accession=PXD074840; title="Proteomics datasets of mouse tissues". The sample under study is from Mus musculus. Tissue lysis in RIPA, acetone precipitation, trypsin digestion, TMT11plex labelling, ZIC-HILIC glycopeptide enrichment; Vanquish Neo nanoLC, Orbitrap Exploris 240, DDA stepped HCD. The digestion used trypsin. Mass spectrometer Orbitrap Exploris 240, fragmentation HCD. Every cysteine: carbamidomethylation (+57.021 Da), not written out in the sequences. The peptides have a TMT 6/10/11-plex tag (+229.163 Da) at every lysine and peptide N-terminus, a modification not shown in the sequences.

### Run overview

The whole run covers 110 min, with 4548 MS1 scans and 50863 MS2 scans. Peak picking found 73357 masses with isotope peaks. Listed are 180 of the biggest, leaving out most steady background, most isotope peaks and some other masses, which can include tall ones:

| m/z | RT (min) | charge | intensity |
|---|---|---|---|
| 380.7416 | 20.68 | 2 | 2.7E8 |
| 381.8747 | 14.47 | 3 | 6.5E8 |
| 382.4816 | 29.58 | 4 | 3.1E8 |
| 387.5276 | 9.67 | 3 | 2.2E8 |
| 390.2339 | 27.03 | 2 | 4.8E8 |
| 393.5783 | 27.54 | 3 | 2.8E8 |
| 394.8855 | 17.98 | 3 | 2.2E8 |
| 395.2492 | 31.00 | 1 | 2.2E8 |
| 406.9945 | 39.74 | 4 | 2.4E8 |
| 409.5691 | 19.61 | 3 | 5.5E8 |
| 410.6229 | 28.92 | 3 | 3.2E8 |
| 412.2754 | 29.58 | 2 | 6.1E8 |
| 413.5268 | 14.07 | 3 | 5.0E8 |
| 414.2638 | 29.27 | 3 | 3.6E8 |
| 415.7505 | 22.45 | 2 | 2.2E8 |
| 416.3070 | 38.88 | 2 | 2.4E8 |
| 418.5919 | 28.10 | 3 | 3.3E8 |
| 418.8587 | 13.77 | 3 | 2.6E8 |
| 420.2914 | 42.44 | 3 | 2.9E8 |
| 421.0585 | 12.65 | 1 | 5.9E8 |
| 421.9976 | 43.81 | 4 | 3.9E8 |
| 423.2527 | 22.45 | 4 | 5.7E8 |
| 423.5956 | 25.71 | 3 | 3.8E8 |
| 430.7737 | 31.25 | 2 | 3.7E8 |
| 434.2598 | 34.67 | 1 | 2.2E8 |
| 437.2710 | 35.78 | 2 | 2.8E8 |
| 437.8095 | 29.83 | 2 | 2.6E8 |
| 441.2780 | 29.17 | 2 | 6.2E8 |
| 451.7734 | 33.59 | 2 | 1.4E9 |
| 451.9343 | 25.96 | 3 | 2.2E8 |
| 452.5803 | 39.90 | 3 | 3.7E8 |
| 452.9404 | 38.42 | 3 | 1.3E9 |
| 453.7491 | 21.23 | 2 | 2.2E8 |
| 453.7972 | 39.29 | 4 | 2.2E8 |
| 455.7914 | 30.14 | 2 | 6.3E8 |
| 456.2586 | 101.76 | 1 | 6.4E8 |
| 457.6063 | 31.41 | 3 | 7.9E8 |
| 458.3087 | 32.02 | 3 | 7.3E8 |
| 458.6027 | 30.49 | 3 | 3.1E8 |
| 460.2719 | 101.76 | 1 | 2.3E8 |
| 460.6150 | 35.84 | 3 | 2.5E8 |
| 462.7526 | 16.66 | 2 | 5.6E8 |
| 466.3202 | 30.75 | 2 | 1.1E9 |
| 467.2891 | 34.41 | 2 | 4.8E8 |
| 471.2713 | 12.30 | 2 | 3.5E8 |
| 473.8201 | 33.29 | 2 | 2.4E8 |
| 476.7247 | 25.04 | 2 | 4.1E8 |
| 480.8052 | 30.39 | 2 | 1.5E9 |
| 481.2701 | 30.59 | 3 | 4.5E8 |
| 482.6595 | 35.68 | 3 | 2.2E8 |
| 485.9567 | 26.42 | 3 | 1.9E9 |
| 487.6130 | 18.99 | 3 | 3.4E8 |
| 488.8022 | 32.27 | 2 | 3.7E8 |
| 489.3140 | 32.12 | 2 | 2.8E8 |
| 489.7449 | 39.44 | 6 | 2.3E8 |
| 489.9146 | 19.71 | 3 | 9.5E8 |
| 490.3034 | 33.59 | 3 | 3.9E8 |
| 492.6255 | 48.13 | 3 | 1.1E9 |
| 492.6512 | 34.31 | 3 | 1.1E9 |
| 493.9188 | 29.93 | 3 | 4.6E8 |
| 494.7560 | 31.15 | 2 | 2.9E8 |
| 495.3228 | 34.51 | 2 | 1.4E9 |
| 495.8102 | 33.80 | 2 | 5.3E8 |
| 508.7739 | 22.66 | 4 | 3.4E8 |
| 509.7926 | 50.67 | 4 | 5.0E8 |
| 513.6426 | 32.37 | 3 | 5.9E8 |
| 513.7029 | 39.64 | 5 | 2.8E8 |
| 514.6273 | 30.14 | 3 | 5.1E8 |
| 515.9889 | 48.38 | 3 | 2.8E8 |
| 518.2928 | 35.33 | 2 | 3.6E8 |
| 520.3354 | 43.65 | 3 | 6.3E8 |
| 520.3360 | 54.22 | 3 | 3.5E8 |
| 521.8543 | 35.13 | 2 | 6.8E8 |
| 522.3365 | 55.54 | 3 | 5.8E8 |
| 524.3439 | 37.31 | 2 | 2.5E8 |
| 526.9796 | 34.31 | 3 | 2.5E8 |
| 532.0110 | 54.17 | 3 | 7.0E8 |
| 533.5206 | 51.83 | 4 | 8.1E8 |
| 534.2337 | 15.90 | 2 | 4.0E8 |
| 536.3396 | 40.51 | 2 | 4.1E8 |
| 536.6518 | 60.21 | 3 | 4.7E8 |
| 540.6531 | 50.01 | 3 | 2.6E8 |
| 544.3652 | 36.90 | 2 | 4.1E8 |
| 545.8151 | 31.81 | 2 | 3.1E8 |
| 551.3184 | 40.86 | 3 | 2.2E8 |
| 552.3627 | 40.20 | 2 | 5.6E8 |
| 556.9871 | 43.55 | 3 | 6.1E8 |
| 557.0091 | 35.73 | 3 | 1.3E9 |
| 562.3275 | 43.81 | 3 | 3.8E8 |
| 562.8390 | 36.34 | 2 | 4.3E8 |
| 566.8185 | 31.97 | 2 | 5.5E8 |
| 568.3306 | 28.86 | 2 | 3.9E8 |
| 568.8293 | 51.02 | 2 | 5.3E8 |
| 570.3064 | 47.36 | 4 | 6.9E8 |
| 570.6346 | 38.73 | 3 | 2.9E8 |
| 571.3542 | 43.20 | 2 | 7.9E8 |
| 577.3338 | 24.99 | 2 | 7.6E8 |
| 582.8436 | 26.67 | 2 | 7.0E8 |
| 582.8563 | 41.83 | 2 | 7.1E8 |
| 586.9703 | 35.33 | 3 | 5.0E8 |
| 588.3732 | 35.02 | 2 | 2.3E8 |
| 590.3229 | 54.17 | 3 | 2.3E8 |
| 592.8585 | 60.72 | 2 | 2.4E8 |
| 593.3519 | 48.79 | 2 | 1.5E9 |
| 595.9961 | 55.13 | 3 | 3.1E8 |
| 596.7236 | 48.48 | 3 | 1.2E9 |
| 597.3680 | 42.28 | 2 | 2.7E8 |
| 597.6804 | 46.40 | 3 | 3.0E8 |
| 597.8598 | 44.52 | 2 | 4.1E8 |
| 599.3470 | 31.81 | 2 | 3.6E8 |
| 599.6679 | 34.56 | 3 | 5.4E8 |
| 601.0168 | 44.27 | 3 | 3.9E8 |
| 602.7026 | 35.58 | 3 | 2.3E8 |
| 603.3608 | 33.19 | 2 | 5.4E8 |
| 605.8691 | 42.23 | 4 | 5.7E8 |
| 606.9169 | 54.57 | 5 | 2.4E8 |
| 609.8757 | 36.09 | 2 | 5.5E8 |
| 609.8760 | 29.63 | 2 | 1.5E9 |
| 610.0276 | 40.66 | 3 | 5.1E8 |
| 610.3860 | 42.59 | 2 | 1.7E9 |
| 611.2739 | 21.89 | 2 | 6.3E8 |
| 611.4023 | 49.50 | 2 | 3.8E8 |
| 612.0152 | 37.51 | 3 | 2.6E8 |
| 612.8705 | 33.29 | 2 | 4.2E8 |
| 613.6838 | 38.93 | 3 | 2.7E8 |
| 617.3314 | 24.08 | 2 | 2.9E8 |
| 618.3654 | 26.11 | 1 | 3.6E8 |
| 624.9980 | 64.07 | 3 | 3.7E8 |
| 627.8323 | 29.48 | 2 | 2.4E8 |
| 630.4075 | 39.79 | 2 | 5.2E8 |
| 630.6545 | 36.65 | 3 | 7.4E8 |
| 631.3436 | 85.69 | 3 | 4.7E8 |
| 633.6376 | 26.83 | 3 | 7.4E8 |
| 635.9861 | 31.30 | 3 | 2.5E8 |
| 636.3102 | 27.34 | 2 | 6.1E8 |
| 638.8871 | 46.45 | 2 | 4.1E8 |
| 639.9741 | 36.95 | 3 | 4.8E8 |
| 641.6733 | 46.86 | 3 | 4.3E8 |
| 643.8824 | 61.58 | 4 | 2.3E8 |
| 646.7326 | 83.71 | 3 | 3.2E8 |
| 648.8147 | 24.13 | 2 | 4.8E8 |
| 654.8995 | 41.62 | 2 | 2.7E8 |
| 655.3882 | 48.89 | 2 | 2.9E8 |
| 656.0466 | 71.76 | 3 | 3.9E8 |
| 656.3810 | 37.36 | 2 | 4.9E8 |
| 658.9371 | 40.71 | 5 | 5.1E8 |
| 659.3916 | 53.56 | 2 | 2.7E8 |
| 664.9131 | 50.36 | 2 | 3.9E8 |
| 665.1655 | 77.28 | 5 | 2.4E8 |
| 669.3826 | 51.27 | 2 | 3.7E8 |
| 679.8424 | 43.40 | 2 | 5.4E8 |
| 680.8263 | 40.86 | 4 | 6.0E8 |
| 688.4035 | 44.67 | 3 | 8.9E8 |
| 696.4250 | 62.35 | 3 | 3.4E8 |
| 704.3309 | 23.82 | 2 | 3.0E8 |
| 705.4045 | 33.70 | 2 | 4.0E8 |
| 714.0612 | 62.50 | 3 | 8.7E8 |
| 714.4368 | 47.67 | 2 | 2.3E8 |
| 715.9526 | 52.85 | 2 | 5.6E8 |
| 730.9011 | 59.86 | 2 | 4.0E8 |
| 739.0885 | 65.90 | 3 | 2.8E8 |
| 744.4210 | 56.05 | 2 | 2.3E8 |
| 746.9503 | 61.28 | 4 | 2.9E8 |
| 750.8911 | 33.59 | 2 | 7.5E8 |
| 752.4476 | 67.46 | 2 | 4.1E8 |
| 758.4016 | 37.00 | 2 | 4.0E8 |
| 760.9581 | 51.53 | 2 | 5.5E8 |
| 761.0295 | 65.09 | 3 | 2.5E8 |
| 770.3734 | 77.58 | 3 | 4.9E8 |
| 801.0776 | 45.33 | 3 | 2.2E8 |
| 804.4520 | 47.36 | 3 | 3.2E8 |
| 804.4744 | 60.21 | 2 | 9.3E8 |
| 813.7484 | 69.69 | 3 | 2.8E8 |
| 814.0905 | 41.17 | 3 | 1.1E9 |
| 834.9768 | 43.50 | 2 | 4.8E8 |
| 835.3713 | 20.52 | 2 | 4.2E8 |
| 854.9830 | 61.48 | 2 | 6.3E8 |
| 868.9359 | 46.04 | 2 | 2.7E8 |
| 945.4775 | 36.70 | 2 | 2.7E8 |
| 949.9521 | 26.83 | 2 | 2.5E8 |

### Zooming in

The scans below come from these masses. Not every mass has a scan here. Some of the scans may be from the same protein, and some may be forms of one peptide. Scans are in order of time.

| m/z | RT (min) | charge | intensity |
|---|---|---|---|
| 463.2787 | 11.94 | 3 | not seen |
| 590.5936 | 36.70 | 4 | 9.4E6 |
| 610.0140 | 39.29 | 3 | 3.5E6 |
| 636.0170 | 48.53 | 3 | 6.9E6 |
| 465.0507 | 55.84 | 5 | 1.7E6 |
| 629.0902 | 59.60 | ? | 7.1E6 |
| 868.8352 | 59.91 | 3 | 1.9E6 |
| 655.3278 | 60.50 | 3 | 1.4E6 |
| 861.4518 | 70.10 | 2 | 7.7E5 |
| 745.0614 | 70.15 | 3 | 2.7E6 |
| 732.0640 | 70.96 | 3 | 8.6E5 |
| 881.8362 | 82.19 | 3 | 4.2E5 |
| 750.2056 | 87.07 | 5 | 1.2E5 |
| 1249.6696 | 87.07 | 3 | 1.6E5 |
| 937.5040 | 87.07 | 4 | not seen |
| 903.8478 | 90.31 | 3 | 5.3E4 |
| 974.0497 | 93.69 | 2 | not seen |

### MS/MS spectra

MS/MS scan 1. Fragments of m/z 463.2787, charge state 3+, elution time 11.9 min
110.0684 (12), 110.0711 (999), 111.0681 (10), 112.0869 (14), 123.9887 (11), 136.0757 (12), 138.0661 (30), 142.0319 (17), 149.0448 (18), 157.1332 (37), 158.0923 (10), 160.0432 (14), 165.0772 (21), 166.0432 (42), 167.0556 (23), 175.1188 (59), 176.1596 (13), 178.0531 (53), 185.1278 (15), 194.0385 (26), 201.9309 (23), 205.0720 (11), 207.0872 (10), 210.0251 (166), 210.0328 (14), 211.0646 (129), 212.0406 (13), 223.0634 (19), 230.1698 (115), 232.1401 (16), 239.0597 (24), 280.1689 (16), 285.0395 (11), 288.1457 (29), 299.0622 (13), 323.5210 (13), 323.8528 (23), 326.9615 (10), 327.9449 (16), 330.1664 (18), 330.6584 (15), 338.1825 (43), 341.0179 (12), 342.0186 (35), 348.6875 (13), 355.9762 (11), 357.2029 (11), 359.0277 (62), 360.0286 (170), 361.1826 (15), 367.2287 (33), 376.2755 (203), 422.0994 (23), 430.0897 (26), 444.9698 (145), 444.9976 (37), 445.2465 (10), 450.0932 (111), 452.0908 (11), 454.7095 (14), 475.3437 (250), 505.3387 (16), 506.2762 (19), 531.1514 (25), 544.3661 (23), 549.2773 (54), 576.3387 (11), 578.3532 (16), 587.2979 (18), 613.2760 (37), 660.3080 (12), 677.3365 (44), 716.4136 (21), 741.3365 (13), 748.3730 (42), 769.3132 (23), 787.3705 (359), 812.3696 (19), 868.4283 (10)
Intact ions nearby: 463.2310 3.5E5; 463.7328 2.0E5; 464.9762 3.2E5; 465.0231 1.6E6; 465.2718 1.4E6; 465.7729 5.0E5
Possible identities: unidentified

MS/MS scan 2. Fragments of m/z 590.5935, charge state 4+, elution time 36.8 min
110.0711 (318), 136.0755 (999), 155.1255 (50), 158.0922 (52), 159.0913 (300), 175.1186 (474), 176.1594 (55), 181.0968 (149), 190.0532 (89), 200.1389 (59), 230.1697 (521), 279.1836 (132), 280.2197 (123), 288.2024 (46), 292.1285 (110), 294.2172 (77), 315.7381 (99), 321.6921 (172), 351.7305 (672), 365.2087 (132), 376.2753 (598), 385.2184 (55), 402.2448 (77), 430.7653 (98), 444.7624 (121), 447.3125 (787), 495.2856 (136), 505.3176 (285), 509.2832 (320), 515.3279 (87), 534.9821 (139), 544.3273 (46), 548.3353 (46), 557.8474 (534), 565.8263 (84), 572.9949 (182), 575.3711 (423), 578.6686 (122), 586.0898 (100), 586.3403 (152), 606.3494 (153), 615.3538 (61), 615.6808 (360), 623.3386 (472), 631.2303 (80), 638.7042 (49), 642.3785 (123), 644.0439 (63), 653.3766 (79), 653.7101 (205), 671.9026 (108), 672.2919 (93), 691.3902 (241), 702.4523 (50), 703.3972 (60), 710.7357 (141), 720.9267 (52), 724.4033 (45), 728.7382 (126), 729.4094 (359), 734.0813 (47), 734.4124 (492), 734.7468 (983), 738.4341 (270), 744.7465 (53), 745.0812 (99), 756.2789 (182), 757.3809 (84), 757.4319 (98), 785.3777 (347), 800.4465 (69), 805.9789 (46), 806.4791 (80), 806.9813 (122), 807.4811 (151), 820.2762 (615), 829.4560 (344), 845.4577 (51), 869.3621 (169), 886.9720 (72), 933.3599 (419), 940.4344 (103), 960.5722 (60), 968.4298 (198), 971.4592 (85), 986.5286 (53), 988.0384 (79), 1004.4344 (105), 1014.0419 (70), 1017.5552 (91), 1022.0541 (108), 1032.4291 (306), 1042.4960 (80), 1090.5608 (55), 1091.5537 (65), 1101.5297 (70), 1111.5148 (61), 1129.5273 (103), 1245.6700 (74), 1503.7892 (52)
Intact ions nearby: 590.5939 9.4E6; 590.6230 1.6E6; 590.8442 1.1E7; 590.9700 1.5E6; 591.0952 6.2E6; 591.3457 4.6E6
Possible identities:
#1 KDGEEIDKNQINIR 0.99
Annotated peaks: y1-NH3+ at 158.0922, y1+ at 175.1186, whole tag at 230.1697, y2+ at 288.2024, b1++ at 294.2172, b2++ at 351.7305, y3-NH3+ at 385.2184, y3+ at 402.2448, b4++ at 444.7624, b5++ at 509.2832, y4+ at 515.3279, b8+++ at 534.9821, y7++ at 557.8474, b6++ at 565.8263, b9+++ at 572.9949, precursor-H2O++++ at 586.0898, precursor-NH3++++ at 586.3403, y8-H2O++ at 606.3494, b10+++ at 615.6808, b7++ at 623.3386, b11+++ at 653.3766, y9++ at 671.9026, b12+++ at 691.3902, b2+ at 702.4523, y6+ at 757.4319, y12++ at 829.4560, y13++ at 886.9720, b5+ at 1017.5552, b7+ at 1245.6700

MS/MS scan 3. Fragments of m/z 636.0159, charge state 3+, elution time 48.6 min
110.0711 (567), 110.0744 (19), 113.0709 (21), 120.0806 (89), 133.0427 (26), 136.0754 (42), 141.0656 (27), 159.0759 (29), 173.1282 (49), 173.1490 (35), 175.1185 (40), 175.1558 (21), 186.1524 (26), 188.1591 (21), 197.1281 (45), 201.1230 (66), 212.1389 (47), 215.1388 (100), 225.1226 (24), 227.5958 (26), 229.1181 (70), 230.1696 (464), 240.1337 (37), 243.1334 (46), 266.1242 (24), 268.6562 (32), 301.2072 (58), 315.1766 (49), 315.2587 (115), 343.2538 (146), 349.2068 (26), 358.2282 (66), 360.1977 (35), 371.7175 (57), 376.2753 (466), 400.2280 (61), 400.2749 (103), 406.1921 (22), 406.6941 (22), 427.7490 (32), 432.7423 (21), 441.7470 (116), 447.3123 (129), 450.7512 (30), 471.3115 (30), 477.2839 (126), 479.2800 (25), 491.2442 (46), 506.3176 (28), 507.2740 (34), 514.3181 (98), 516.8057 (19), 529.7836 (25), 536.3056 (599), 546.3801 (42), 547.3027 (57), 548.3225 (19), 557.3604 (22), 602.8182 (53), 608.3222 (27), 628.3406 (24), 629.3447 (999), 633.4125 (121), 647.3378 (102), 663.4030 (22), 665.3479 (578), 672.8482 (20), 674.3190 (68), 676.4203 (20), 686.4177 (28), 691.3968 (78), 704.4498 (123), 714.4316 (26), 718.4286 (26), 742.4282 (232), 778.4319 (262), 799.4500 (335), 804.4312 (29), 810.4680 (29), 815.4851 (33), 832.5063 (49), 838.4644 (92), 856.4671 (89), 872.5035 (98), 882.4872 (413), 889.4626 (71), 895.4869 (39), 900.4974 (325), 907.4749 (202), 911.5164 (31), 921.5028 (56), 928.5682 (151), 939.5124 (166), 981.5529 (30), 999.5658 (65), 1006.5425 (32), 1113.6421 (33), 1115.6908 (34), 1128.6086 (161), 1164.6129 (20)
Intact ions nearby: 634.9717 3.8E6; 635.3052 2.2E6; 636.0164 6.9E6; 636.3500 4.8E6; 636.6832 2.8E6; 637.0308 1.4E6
Possible identities:
#1 AVNDLGTVEIECK 0.99
Annotated peaks: Imm-C(cam) at 133.0427, internal GT-H2O at 141.0656, internal GT at 159.0759, internal TV-CO at 173.1282, internal TV at 201.1230, internal EI-CO at 215.1388, internal EI-H2O at 225.1226, internal DL at 229.1181, whole tag at 230.1696, internal EI at 243.1334, y2++ at 268.6562, b1+ at 301.2072, y1+ at 376.2753, b2+ at 400.2749, b3+ at 514.3181, y2+ at 536.3056, b4+ at 629.3447, y3-H2O+ at 647.3378, y3+ at 665.3479, a5+ at 714.4316, b5+ at 742.4282, y4+ at 778.4319, b6+ at 799.4500, a7+ at 872.5035, b7-H2O+ at 882.4872, y5-H2O+ at 889.4626, b7+ at 900.4974, y5+ at 907.4749, b8-H2O+ at 981.5529, b8+ at 999.5658, y6+ at 1006.5425, b9+ at 1128.6086, y8+ at 1164.6129

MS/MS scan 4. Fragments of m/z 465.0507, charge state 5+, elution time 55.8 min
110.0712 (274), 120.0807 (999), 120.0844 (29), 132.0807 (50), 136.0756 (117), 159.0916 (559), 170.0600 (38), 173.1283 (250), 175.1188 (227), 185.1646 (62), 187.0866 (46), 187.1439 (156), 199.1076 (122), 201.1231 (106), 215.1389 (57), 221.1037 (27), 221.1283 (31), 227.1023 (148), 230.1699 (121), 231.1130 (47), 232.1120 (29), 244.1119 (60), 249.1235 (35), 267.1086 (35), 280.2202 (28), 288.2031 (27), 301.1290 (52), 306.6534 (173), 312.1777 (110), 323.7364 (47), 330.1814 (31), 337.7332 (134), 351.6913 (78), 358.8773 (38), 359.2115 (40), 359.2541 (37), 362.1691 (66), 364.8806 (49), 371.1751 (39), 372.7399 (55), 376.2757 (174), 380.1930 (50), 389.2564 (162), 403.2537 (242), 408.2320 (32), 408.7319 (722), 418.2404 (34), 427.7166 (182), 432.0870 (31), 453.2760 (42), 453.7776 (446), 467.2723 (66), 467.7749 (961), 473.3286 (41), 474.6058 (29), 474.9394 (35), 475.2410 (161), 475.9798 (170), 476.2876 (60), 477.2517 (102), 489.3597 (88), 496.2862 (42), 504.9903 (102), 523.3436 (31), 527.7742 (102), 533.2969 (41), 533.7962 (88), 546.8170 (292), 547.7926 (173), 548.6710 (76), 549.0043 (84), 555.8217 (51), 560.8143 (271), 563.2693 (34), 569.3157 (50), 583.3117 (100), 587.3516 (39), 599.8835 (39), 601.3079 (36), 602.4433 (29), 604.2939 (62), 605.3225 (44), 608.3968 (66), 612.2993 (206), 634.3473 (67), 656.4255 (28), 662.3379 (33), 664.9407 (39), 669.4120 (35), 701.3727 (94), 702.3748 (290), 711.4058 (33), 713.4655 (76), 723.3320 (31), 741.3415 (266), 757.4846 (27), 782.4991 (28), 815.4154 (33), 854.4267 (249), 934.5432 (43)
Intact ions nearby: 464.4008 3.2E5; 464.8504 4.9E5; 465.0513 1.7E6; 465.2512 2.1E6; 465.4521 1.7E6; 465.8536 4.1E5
Possible identities:
#1 KSMEWFTVIEHYHR 0.99
Annotated peaks: Imm-H at 110.0712, Imm-F at 120.0807, Imm-Y at 136.0756, Imm-W at 159.0916, internal TV-CO at 173.1283, y1+ at 175.1188, internal TV at 201.1231, internal FT-CO at 221.1283, whole tag at 230.1699, internal FT-H2O at 231.1130, internal FT at 249.1235, internal EH at 267.1086, internal HY at 301.1290, y4++ at 306.6534, y2+ at 312.1777, b2++ at 337.7332, y5-H2O++ at 362.1691, y5++ at 371.1751, internal IEH at 380.1930, b3++ at 403.2537, y6++ at 427.7166, b4++ at 467.7749, y3+ at 475.2410, y7++ at 477.2517, y8++ at 527.7742, b5++ at 560.8143, y9++ at 601.3079, y4+ at 612.2993, b6++ at 634.3473, y5-H2O+ at 723.3320, y5+ at 741.3415, y6+ at 854.4267, b4+ at 934.5432

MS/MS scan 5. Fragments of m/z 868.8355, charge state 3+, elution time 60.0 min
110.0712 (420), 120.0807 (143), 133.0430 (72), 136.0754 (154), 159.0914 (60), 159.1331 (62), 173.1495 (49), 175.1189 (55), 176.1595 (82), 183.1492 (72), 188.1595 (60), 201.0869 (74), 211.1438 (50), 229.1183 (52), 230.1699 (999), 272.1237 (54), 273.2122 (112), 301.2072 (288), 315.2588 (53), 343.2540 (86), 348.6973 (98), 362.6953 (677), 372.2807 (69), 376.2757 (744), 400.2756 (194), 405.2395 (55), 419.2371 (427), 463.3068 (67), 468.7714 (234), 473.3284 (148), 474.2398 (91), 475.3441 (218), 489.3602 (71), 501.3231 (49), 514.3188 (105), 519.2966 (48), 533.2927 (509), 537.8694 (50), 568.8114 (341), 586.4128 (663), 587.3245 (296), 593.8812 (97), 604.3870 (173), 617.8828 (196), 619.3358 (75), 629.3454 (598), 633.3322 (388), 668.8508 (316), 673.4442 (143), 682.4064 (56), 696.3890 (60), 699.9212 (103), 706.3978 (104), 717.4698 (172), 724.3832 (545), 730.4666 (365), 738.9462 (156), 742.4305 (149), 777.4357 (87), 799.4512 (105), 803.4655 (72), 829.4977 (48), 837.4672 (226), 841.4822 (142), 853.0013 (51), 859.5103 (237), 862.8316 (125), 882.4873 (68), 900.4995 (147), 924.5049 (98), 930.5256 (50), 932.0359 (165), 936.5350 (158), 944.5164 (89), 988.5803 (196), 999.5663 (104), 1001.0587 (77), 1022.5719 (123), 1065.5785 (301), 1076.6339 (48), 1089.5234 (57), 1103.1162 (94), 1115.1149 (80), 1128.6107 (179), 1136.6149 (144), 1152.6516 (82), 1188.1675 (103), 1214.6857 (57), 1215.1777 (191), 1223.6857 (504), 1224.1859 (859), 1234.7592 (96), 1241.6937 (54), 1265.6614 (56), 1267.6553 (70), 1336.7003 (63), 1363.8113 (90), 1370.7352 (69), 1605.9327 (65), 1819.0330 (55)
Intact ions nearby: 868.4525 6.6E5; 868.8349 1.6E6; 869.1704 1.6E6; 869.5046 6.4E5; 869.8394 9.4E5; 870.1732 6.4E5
Compared with scan 3, this peptide measures about 698.46 Da heavier. The peaks in common include that scan's b3+, b4+, b5+, b6+, b7+, b8+, b9+ and y1+. Shifted by that mass, divided by the ion's charge: that scan's y2+ to 1234.7592 (y6+ here), y2++ to 617.8828 (y6++ here), y3+ to 1363.8113 (y7+ here), y5+ to 1605.9327 (y9+ here).
Possible identities:
#1 AVNDLGTVEIECKLEVK 0.99
Annotated peaks: Imm-C(cam) at 133.0430, whole tag at 230.1699, a1+ at 273.2122, b1+ at 301.2072, a2+ at 372.2807, y1+ at 376.2757, b2+ at 400.2756, y2+ at 475.3441, b3+ at 514.3188, y5++ at 537.8694, y3+ at 604.3870, y6++ at 617.8828, b4+ at 629.3454, y7++ at 682.4064, y4+ at 717.4698, y8++ at 738.9462, b5+ at 742.4305, b6+ at 799.4512, y9++ at 803.4655, y10++ at 853.0013, precursor-H2O+++ at 862.8316, b7-H2O+ at 882.4873, b7+ at 900.4995, y12++ at 932.0359, b13++ at 944.5164, y13++ at 988.5803, b8+ at 999.5663, b14++ at 1001.0587, b15++ at 1065.5785, y15++ at 1103.1162, b16++ at 1115.1149, b9+ at 1128.6107, y16++ at 1152.6516, b10-H2O+ at 1223.6857, y6+ at 1234.7592, b10+ at 1241.6937, y7+ at 1363.8113, b11+ at 1370.7352, y9+ at 1605.9327

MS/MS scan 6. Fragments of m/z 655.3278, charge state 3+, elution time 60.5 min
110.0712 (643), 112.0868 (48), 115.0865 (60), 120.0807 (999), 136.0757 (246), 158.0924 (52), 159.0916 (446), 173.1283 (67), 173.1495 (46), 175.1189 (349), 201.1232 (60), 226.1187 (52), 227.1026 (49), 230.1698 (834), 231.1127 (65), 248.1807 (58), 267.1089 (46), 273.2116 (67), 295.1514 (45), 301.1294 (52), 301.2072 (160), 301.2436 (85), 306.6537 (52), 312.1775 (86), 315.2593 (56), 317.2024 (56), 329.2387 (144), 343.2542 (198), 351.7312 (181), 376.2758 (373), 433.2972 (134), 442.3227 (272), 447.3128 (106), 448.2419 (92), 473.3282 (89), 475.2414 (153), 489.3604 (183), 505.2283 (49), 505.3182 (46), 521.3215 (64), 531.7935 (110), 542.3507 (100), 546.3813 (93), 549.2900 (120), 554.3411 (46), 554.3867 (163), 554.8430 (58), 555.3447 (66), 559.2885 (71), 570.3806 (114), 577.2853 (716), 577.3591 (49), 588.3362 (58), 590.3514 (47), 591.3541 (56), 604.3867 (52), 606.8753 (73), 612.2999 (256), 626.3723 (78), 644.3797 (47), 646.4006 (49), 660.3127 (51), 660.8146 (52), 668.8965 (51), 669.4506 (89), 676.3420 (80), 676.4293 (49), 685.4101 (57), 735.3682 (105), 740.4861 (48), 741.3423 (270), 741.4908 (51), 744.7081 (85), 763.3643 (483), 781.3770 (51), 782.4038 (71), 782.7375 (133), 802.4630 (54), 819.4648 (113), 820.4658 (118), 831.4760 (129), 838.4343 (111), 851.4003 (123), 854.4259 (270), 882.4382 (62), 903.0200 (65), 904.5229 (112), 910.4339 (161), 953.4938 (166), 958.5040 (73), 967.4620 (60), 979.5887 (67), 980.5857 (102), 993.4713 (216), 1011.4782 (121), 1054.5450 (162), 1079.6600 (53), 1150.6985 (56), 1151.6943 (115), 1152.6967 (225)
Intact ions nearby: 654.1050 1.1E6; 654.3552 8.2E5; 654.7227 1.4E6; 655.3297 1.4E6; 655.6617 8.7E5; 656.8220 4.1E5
Compared with scan 4, the neutral mass is about 357.26 Da lighter. The peaks in common include scan 4's y1+, y2+, y3+, y4+, y4++, y5+ and y6+. Moved by the same mass: that scan's b4+ to 577.2853 (b3+ here).
Possible identities:
#1 SMEWFTVIEHYHR 0.99
Annotated peaks: Imm-H at 110.0712, Imm-R-NH3 at 112.0868, Imm-F at 120.0807, Imm-Y at 136.0757, y1-NH3+ at 158.0924, Imm-W at 159.0916, internal TV-CO at 173.1283, y1+ at 175.1189, internal TV at 201.1232, whole tag at 230.1698, internal EH at 267.1089, y2-NH3+ at 295.1514, internal HY at 301.1294, y4++ at 306.6537, y2+ at 312.1775, b1+ at 317.2024, b2+ at 448.2419, y3+ at 475.2414, a3+ at 549.2900, b3+ at 577.2853, y4+ at 612.2999, a4+ at 735.3682, y5+ at 741.3423, b4+ at 763.3643, y6+ at 854.4259, a5+ at 882.4382, b5+ at 910.4339, y7+ at 953.4938, b6-H2O+ at 993.4713, b6+ at 1011.4782, y8+ at 1054.5450

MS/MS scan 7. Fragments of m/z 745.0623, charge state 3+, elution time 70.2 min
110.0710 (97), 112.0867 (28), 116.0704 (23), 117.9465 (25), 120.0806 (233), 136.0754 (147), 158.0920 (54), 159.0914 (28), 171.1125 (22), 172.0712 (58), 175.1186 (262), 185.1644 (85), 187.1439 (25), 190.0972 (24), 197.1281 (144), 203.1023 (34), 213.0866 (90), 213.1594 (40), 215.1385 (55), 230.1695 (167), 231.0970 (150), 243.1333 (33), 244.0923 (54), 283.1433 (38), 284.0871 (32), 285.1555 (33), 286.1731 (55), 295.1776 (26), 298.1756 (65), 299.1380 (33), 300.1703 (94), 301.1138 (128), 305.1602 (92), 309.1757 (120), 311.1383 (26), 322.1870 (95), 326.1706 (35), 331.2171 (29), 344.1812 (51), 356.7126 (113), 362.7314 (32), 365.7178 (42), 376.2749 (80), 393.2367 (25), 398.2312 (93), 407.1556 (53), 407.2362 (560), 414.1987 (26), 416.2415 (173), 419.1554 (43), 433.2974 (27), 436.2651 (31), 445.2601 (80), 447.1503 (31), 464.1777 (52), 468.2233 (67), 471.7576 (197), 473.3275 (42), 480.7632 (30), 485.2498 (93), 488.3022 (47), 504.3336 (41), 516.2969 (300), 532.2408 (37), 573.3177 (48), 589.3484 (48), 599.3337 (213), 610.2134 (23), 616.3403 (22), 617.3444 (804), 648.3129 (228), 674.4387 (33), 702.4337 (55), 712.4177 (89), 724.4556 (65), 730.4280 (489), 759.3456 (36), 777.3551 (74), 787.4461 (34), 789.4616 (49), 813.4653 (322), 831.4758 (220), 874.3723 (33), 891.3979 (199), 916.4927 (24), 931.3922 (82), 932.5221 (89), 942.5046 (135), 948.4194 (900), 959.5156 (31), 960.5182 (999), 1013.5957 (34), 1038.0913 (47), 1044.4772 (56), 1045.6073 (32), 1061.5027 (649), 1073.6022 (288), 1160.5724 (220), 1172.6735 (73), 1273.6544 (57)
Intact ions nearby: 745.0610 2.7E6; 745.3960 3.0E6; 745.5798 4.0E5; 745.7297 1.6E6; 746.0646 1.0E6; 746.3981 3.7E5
Possible identities:
#1 TNATITELVIGNEYYFR 0.99
Annotated peaks: Imm-R-NH3 at 112.0867, Imm-F at 120.0806, Imm-Y at 136.0754, y1-NH3+ at 158.0920, internal IG at 171.1125, internal GN at 172.0712, y1+ at 175.1186, internal LV-CO at 185.1644, internal TI-CO at 187.1439, internal TI-H2O at 197.1281, internal TE-CO at 203.1023, internal TE-H2O at 213.0866, internal LV at 213.1594, internal TI at 215.1385, whole tag at 230.1695, internal TE at 231.0970, internal EL at 243.1333, internal NE at 244.0923, internal YF-CO at 283.1433, internal IGN at 285.1555, internal ATI at 286.1731, internal GNE at 301.1138, y2-NH3+ at 305.1602, internal YF at 311.1383, y2+ at 322.1870, internal ITE-H2O at 326.1706, b1+ at 331.2171, internal ITE at 344.1812, internal NEY at 407.1556, internal IGNE at 414.1987, b2+ at 445.2601, internal GNEY at 464.1777, y3-NH3+ at 468.2233, y3+ at 485.2498, a3+ at 488.3022, b3+ at 516.2969, a4+ at 589.3484, b4-H2O+ at 599.3337, b4+ at 617.3444, y4+ at 648.3129, a5+ at 702.4337, b5-H2O+ at 712.4177, b5+ at 730.4280, y5-H2O+ at 759.3456, y5+ at 777.3551, b6-H2O+ at 813.4653, b6+ at 831.4758, y6-NH3+ at 874.3723, y6+ at 891.3979, y7-NH3+ at 931.3922, a7+ at 932.5221, b7-H2O+ at 942.5046, y7+ at 948.4194, b7+ at 960.5182, y8-NH3+ at 1044.4772, a8+ at 1045.6073, y8+ at 1061.5027, b8+ at 1073.6022, y9+ at 1160.5724, b9+ at 1172.6735, y10+ at 1273.6544

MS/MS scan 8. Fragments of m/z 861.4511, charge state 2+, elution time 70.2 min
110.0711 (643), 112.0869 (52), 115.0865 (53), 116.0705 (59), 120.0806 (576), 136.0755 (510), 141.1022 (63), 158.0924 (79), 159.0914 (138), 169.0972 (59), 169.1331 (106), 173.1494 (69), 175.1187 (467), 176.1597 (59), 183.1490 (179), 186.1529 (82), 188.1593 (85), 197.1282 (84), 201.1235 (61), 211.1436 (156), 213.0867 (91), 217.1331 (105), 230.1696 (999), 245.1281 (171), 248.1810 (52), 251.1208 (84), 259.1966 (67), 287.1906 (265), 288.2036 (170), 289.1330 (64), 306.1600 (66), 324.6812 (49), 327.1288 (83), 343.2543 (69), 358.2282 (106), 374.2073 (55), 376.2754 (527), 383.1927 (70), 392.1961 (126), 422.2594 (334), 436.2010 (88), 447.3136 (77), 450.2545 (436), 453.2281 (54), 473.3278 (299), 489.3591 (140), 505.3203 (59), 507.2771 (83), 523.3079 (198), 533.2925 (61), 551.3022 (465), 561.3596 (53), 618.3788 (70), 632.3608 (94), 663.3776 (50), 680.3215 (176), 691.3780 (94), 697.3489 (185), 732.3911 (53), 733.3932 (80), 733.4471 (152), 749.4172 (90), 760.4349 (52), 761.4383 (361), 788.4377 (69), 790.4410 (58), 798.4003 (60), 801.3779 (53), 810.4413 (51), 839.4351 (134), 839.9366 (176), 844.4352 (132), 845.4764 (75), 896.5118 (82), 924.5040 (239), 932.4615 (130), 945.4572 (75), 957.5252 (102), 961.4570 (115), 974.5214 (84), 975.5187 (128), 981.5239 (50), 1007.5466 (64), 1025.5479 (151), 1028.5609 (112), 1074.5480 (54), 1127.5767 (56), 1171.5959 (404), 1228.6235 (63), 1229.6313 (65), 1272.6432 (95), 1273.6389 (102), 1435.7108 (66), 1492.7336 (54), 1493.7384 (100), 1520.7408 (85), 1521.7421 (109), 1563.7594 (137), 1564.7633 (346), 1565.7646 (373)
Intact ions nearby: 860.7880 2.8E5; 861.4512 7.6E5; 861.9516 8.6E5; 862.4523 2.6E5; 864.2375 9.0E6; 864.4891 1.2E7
Possible identities:
#1 GYTPIYTPFFMR 0.99
Annotated peaks: Imm-R-NH3 at 112.0869, Imm-F at 120.0806, Imm-Y at 136.0755, y1-NH3+ at 158.0924, y1+ at 175.1187, whole tag at 230.1696, a1+ at 259.1966, b1+ at 287.1906, y2-NH3+ at 289.1330, y2+ at 306.1600, internal PIY at 374.2073, internal PFF at 392.1961, a2+ at 422.2594, y3-NH3+ at 436.2010, b2+ at 450.2545, y3+ at 453.2281, a3+ at 523.3079, b3-H2O+ at 533.2925, b3+ at 551.3022, y5-NH3+ at 680.3215, y5+ at 697.3489, a5+ at 733.4471, b5+ at 761.4383, y6+ at 798.4003, a6+ at 896.5118, b6+ at 924.5040, y7+ at 961.4570, b7-H2O+ at 1007.5466, b7+ at 1025.5479, y8+ at 1074.5480, y9+ at 1171.5959, y10+ at 1272.6432, y10+ iso1 at 1273.6389, y11+ at 1435.7108

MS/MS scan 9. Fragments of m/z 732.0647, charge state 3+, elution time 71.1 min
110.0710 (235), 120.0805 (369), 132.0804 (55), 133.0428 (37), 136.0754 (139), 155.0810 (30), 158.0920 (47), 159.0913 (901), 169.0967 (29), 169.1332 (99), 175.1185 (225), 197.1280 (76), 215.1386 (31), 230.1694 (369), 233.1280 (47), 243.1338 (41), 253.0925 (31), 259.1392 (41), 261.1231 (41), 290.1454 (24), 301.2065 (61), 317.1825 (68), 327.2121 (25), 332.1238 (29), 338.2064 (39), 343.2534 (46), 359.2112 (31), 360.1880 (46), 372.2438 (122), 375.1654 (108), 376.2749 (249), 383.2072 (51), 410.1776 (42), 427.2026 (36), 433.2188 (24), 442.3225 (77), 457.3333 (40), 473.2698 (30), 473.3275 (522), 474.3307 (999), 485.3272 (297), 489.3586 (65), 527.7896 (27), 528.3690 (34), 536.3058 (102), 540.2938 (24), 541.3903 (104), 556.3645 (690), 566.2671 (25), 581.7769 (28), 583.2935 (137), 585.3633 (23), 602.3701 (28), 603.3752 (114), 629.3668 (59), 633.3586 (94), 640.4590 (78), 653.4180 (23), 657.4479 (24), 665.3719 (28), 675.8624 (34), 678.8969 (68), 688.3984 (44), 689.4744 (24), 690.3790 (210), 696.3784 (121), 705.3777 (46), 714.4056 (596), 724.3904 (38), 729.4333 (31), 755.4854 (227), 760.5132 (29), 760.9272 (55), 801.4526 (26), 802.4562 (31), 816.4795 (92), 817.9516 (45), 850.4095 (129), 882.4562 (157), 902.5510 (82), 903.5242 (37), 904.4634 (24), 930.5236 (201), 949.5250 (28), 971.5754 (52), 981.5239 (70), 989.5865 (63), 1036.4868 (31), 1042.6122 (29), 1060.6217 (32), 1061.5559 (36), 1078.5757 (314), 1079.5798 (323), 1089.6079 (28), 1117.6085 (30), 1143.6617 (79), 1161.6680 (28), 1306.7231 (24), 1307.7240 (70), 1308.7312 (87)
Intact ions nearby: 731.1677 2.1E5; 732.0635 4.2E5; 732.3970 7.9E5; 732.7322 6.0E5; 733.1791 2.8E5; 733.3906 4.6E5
Possible identities:
#1 AALAPYNWPVWLGVHDR 0.99
Annotated peaks: Imm-H at 110.0710, Imm-Y at 136.0754, y1-NH3+ at 158.0920, Imm-W at 159.0913, y1+ at 175.1185, whole tag at 230.1694, y2+ at 290.1454, b1+ at 301.2065, b2+ at 372.2438, internal PYN at 375.1654, internal WPV at 383.2072, y3-NH3+ at 410.1776, y3+ at 427.2026, y7-NH3++ at 433.2188, a3+ at 457.3333, b3+ at 485.3272, a4+ at 528.3690, b4+ at 556.3645, y5-NH3+ at 566.2671, y5+ at 583.2935, b5+ at 653.4180, y6+ at 696.3784, b6+ at 816.4795, y7+ at 882.4562, b7+ at 930.5236, y8+ at 981.5239, y9-NH3+ at 1061.5559, y9+ at 1078.5757, y9+ iso1 at 1079.5798

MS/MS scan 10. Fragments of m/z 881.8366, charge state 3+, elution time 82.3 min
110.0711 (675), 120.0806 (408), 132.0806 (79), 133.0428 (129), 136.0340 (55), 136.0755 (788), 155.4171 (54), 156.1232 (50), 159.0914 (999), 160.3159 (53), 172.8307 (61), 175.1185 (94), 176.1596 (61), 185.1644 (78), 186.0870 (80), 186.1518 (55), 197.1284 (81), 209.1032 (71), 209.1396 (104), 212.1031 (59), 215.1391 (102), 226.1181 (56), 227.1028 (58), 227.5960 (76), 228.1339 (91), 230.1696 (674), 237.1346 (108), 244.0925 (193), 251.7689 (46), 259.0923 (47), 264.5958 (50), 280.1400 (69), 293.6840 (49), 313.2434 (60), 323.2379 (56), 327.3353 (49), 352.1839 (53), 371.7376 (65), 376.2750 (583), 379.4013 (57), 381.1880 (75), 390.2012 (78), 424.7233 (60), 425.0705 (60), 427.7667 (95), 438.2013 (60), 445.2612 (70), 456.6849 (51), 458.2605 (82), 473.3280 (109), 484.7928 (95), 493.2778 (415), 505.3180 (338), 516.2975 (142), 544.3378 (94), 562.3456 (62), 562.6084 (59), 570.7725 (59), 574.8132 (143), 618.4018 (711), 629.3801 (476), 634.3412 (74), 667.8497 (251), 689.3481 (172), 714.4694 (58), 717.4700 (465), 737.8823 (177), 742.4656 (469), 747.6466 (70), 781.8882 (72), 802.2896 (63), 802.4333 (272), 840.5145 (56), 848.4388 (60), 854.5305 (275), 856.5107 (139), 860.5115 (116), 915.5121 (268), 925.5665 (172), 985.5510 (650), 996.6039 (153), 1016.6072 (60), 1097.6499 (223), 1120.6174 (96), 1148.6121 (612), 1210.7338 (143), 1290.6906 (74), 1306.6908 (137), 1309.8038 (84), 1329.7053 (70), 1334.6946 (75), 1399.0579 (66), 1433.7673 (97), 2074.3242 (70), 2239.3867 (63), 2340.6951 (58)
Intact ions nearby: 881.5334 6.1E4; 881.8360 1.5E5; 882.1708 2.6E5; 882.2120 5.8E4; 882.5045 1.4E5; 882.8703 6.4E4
Possible identities:
#1 ASGALINEYWVLTAAHVLEK 0.99
Annotated peaks: Imm-H at 110.0711, Imm-Y at 136.0755, Imm-W at 159.0914, internal LT-H2O at 197.1284, internal AH at 209.1032, internal HV-CO at 209.1396, internal LT at 215.1391, internal IN at 228.1339, whole tag at 230.1696, internal HV at 237.1346, internal NE at 244.0925, internal AAH at 280.1400, y1+ at 376.2750, internal TAAH at 381.1880, y5++ at 427.7667, b3+ at 445.2612, y2+ at 505.3180, b4+ at 516.2975, y3+ at 618.4018, b5+ at 629.3801, a6+ at 714.4694, y4+ at 717.4700, b6+ at 742.4656, y5+ at 854.5305, b7+ at 856.5107, y6+ at 925.5665, b8+ at 985.5510, y7+ at 996.6039, y8+ at 1097.6499, a9+ at 1120.6174, b9+ at 1148.6121, y9+ at 1210.7338, a10+ at 1306.6908, y10+ at 1309.8038, b10+ at 1334.6946, b11+ at 1433.7673

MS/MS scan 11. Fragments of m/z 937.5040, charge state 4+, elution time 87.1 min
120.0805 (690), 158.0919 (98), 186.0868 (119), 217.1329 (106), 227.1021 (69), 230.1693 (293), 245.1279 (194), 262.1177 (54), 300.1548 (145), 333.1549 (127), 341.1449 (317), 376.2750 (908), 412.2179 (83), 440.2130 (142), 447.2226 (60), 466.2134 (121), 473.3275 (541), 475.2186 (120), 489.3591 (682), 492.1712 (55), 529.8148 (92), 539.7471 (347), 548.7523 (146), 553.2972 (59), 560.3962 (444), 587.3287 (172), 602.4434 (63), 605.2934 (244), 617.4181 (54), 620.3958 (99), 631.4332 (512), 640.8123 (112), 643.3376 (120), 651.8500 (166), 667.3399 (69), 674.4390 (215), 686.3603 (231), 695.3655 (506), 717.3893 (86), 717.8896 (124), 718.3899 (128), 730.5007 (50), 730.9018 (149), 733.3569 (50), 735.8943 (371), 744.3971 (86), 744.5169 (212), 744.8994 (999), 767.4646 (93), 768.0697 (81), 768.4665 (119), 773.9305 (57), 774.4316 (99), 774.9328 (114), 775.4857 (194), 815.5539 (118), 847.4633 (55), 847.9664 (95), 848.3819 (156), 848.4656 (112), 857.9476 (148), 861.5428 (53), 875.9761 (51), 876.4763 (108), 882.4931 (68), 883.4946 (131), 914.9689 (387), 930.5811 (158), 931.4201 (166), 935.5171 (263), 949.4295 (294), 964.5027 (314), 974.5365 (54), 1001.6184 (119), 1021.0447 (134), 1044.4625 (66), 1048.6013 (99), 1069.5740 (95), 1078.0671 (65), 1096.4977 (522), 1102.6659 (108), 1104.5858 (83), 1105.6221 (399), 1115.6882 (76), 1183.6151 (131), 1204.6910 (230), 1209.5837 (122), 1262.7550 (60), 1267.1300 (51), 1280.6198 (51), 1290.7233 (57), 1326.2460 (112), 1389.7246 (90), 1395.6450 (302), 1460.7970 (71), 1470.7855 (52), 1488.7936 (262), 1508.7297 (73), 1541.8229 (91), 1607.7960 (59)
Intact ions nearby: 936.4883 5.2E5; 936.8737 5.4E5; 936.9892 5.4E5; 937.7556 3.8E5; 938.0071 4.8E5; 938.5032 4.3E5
Possible identities:
#1 KEAVGDDESVPENVLNFDDLTADALAALK 0.99
Annotated peaks: Imm-F at 120.0805, internal PE at 227.1021, whole tag at 230.1693, internal NF at 262.1177, internal EAV at 300.1548, internal PEN at 341.1449, y1+ at 376.2750, internal VPEN at 440.2130, y2+ at 489.3591, internal NFDD at 492.1712, b6++ at 529.8148, internal PENVL at 553.2972, y3+ at 560.3962, b7++ at 587.3287, y4+ at 631.4332, b8-NH3++ at 643.3376, b8++ at 651.8500, internal PENVLN at 667.3399, b9-H2O++ at 686.3603, b9++ at 695.3655, b10-H2O++ at 735.8943, y5+ at 744.5169, b10++ at 744.8994, y6+ at 815.5539, b12++ at 857.9476, b13++ at 914.9689, y7+ at 930.5811, b14++ at 964.5027, y8+ at 1001.6184, b15++ at 1021.0447, b16++ at 1078.0671, y9+ at 1102.6659, b9+ at 1389.7246, a10+ at 1460.7970, b10-H2O+ at 1470.7855, b10+ at 1488.7936

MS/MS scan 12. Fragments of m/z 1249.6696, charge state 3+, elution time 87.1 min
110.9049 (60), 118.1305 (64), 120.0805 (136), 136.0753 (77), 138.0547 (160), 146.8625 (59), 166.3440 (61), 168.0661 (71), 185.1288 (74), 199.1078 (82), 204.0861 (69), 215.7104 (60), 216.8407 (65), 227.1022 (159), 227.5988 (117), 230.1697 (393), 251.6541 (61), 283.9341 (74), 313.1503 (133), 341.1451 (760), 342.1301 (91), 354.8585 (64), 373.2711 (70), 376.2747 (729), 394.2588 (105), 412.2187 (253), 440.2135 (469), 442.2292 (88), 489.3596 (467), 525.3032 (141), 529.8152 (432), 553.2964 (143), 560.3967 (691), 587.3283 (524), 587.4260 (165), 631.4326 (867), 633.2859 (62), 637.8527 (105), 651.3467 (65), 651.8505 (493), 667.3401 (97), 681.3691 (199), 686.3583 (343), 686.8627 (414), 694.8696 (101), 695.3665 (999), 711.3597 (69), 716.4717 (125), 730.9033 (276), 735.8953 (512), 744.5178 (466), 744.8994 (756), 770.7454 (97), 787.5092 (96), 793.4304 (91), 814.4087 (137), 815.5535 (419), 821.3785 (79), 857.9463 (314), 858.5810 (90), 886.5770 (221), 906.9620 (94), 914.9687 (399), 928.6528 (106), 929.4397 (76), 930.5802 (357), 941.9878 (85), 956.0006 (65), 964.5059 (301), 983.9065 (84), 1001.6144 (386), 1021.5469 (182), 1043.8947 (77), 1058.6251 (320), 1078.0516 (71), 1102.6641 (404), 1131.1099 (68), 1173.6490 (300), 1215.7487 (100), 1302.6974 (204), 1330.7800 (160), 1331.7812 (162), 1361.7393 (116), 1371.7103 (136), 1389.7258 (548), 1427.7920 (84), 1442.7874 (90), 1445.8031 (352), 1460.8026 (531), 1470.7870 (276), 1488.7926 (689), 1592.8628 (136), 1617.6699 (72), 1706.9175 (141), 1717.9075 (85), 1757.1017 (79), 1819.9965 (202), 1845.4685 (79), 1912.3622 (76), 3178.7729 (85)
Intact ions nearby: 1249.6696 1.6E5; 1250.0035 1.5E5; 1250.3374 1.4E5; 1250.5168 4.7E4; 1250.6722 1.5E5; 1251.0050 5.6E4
Same neutral mass as scan 11, in a different charge state and at about the same time. Shared peaks include scan 11's y2+, y3+, y4+, y5+, y6+, y7+, y8+ and y9+.
Possible identities:
#1 KEAVGDDESVPENVLNFDDLTADALAALK 0.99
Annotated peaks: Imm-F at 120.0805, internal AL at 185.1288, internal PE-CO at 199.1078, internal PE at 227.1022, whole tag at 230.1697, internal PEN at 341.1451, y1+ at 376.2747, b3++ at 394.2588, internal VPEN at 440.2135, y2+ at 489.3596, b6++ at 529.8152, internal PENVL at 553.2964, y3+ at 560.3967, b7++ at 587.3283, b1+ at 587.4260, y4+ at 631.4326, b8++ at 651.8505, internal PENVLN at 667.3401, b9-H2O++ at 686.3583, b9-H2O++ iso1 at 686.8627, b9++ at 695.3665, b2+ at 716.4717, b10-H2O++ at 735.8953, y5+ at 744.5178, b10++ at 744.8994, b3+ at 787.5092, b11++ at 793.4304, y6+ at 815.5535, b12++ at 857.9463, a4+ at 858.5810, b4+ at 886.5770, b13++ at 914.9687, y7+ at 930.5802, b14++ at 964.5059, y8+ at 1001.6144, b6+ at 1058.6251, y9+ at 1102.6641, b7+ at 1173.6490, y10+ at 1215.7487, b8+ at 1302.6974, y11+ at 1330.7800, y11+ iso1 at 1331.7812, b9-H2O+ at 1371.7103, b9+ at 1389.7258, y12-H2O+ at 1427.7920, y12+ at 1445.8031, a10+ at 1460.8026, b10-H2O+ at 1470.7870, b10+ at 1488.7926, y13+ at 1592.8628, y14+ at 1706.9175, y15+ at 1819.9965

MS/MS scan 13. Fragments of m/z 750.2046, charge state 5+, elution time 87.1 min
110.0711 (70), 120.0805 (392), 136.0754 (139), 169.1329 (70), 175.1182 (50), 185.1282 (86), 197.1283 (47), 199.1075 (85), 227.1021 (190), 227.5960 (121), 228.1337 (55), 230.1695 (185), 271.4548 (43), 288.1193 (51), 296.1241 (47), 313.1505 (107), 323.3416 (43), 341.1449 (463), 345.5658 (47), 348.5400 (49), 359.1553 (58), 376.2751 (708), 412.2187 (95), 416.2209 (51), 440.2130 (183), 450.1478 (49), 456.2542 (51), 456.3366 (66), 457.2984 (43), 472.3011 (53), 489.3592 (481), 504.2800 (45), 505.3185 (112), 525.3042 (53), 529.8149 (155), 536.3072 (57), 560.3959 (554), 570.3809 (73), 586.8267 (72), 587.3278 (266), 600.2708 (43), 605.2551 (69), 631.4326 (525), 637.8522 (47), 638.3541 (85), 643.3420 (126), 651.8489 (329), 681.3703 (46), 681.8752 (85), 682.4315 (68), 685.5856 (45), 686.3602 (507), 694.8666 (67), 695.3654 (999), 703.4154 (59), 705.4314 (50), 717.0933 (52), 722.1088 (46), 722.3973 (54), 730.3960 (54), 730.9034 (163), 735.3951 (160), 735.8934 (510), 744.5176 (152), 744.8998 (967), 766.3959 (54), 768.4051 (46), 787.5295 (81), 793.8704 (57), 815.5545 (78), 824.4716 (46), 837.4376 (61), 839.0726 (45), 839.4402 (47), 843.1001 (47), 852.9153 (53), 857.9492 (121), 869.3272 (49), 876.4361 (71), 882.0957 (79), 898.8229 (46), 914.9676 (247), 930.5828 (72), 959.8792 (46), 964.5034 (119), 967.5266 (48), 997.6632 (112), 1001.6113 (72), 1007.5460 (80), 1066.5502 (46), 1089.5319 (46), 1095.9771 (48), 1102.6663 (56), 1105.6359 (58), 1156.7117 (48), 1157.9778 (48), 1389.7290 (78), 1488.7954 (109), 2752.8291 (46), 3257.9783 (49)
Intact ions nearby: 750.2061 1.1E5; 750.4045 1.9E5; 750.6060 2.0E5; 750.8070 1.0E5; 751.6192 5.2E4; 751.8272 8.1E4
The same neutral mass as scan 11, at another charge and at about the same time. Recurring here: that scan's y2+, y3+, y4+, y5+, y6+, y7+, y8+ and y9+.
Possible identities:
#1 KEAVGDDESVPENVLNFDDLTADALAALK 0.99
Annotated peaks: Imm-F at 120.0805, internal VP-CO at 169.1329, internal AL at 185.1282, internal VP at 197.1283, internal PE-CO at 199.1075, internal PE at 227.1021, internal LN at 228.1337, whole tag at 230.1695, internal TAD at 288.1193, internal PEN at 341.1449, internal TADA at 359.1553, y1+ at 376.2751, internal VPEN at 440.2130, b5++ at 472.3011, y2+ at 489.3592, b6++ at 529.8149, y3+ at 560.3959, b7++ at 587.3278, y4+ at 631.4326, b8-NH3++ at 643.3420, b8++ at 651.8489, b9-H2O++ at 686.3602, b9++ at 695.3654, b10-H2O++ at 735.8934, y5+ at 744.5176, b10++ at 744.8998, y6+ at 815.5545, b12++ at 857.9492, b13++ at 914.9676, y7+ at 930.5828, b14++ at 964.5034, y8+ at 1001.6113, y9+ at 1102.6663, b9+ at 1389.7290, b10+ at 1488.7954

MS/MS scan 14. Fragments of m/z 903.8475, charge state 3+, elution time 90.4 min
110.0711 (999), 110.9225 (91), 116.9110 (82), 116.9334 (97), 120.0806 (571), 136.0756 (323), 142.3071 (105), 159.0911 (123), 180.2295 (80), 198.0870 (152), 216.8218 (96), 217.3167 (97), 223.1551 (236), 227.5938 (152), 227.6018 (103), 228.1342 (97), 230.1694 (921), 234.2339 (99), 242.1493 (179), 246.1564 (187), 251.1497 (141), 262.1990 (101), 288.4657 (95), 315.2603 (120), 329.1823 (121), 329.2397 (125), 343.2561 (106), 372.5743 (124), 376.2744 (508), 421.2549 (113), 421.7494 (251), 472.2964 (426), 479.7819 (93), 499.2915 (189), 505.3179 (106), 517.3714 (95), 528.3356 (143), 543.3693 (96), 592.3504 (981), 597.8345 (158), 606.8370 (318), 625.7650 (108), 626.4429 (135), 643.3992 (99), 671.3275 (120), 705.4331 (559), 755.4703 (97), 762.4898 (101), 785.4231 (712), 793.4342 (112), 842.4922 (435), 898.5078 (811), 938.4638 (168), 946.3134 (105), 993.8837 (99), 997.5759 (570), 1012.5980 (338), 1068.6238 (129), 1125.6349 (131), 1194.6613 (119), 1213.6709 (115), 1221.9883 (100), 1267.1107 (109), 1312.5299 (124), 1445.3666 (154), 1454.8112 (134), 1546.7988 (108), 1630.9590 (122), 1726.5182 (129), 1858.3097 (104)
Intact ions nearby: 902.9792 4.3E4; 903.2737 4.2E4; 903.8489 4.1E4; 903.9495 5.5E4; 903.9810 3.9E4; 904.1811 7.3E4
Possible identities:
#1 IEPSEIVQSLQMLGLHISEK 0.99
Annotated peaks: Imm-H at 110.0711, internal LH-CO at 223.1551, internal VQ at 228.1342, whole tag at 230.1694, internal LQ at 242.1493, internal LH at 251.1497, a1+ at 315.2603, internal QSL at 329.1823, b1+ at 343.2561, y1+ at 376.2744, internal LGLH at 421.2549, y5++ at 421.7494, b2+ at 472.2964, y2+ at 505.3179, y3+ at 592.3504, y4+ at 705.4331, b5+ at 785.4231, y5+ at 842.4922, b6+ at 898.5078, b7+ at 997.5759, y7+ at 1012.5980, b8+ at 1125.6349, b9-H2O+ at 1194.6613

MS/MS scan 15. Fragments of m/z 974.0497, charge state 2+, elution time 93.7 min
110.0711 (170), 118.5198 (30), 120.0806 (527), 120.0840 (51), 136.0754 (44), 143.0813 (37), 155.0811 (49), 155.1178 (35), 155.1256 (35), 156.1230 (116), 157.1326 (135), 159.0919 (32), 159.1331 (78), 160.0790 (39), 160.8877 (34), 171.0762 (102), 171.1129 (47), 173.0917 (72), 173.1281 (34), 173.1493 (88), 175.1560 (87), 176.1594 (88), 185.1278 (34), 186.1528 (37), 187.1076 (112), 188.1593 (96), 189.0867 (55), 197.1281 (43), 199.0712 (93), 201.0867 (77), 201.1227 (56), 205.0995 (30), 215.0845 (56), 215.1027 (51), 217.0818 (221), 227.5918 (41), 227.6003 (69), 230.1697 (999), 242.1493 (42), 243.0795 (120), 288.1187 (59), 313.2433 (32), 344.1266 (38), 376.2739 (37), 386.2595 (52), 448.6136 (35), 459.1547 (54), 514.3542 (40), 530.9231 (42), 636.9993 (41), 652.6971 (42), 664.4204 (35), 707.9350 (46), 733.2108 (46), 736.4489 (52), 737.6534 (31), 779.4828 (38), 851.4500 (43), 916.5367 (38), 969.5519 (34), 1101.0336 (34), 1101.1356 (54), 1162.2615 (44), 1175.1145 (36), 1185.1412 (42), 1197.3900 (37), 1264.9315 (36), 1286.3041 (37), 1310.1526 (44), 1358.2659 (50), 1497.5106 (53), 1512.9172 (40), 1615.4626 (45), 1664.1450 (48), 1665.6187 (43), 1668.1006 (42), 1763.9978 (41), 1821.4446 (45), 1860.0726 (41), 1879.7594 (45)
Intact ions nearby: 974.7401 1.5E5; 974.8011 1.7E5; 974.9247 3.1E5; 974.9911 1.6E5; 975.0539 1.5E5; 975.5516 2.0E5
Possible identities: unknown

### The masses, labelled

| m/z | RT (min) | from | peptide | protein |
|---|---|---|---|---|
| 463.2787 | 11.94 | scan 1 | unassigned | - |
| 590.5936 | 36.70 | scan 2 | KDGEEIDKNQINIR | Mybpc1 |
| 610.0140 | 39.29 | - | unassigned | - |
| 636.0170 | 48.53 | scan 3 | AVNDLGTVEIECK | Mybpc1 |
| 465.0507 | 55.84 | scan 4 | KSMEWFTVIEHYHR | Mybpc1 |
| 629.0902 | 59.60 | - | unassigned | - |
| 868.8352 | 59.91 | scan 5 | AVNDLGTVEIECKLEVK | Mybpc1 |
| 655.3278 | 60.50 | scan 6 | SMEWFTVIEHYHR | Mybpc1 |
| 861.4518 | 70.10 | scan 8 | GYTPIYTPFFMR | Sars1 |
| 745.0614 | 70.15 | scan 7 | TNATITELVIGNEYYFR | Mybpc1 |
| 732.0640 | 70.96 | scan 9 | AALAPYNWPVWLGVHDR | Clec11a |
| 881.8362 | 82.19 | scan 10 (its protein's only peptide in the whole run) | ASGALINEYWVLTAAHVLEK | C1s1 (rests on one peptide) |
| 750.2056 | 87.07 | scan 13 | KEAVGDDESVPENVLNFDDLTADALAALK | Sars1 |
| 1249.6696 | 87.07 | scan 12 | KEAVGDDESVPENVLNFDDLTADALAALK | Sars1 |
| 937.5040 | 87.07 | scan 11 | KEAVGDDESVPENVLNFDDLTADALAALK | Sars1 |
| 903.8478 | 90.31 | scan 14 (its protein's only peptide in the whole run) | IEPSEIVQSLQMLGLHISEK | Slc25a24 (rests on one peptide) |
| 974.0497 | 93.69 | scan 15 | unassigned | - |

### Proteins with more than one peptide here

- Scans 2, 3, 4, 5, 6 and 7: 6 peptides of Myosin-binding protein C, slow-type (Mybpc1, A0A571BEN1). These scans cover residues 844-857, 943-973 and 1090-1106 of its 1139 residues.
- Scans 8, 11, 12 and 13: 2 peptides of Serine--tRNA ligase, cytoplasmic (Sars1, P26638). These scans cover residues 71-99 and 219-230 of its 512 residues.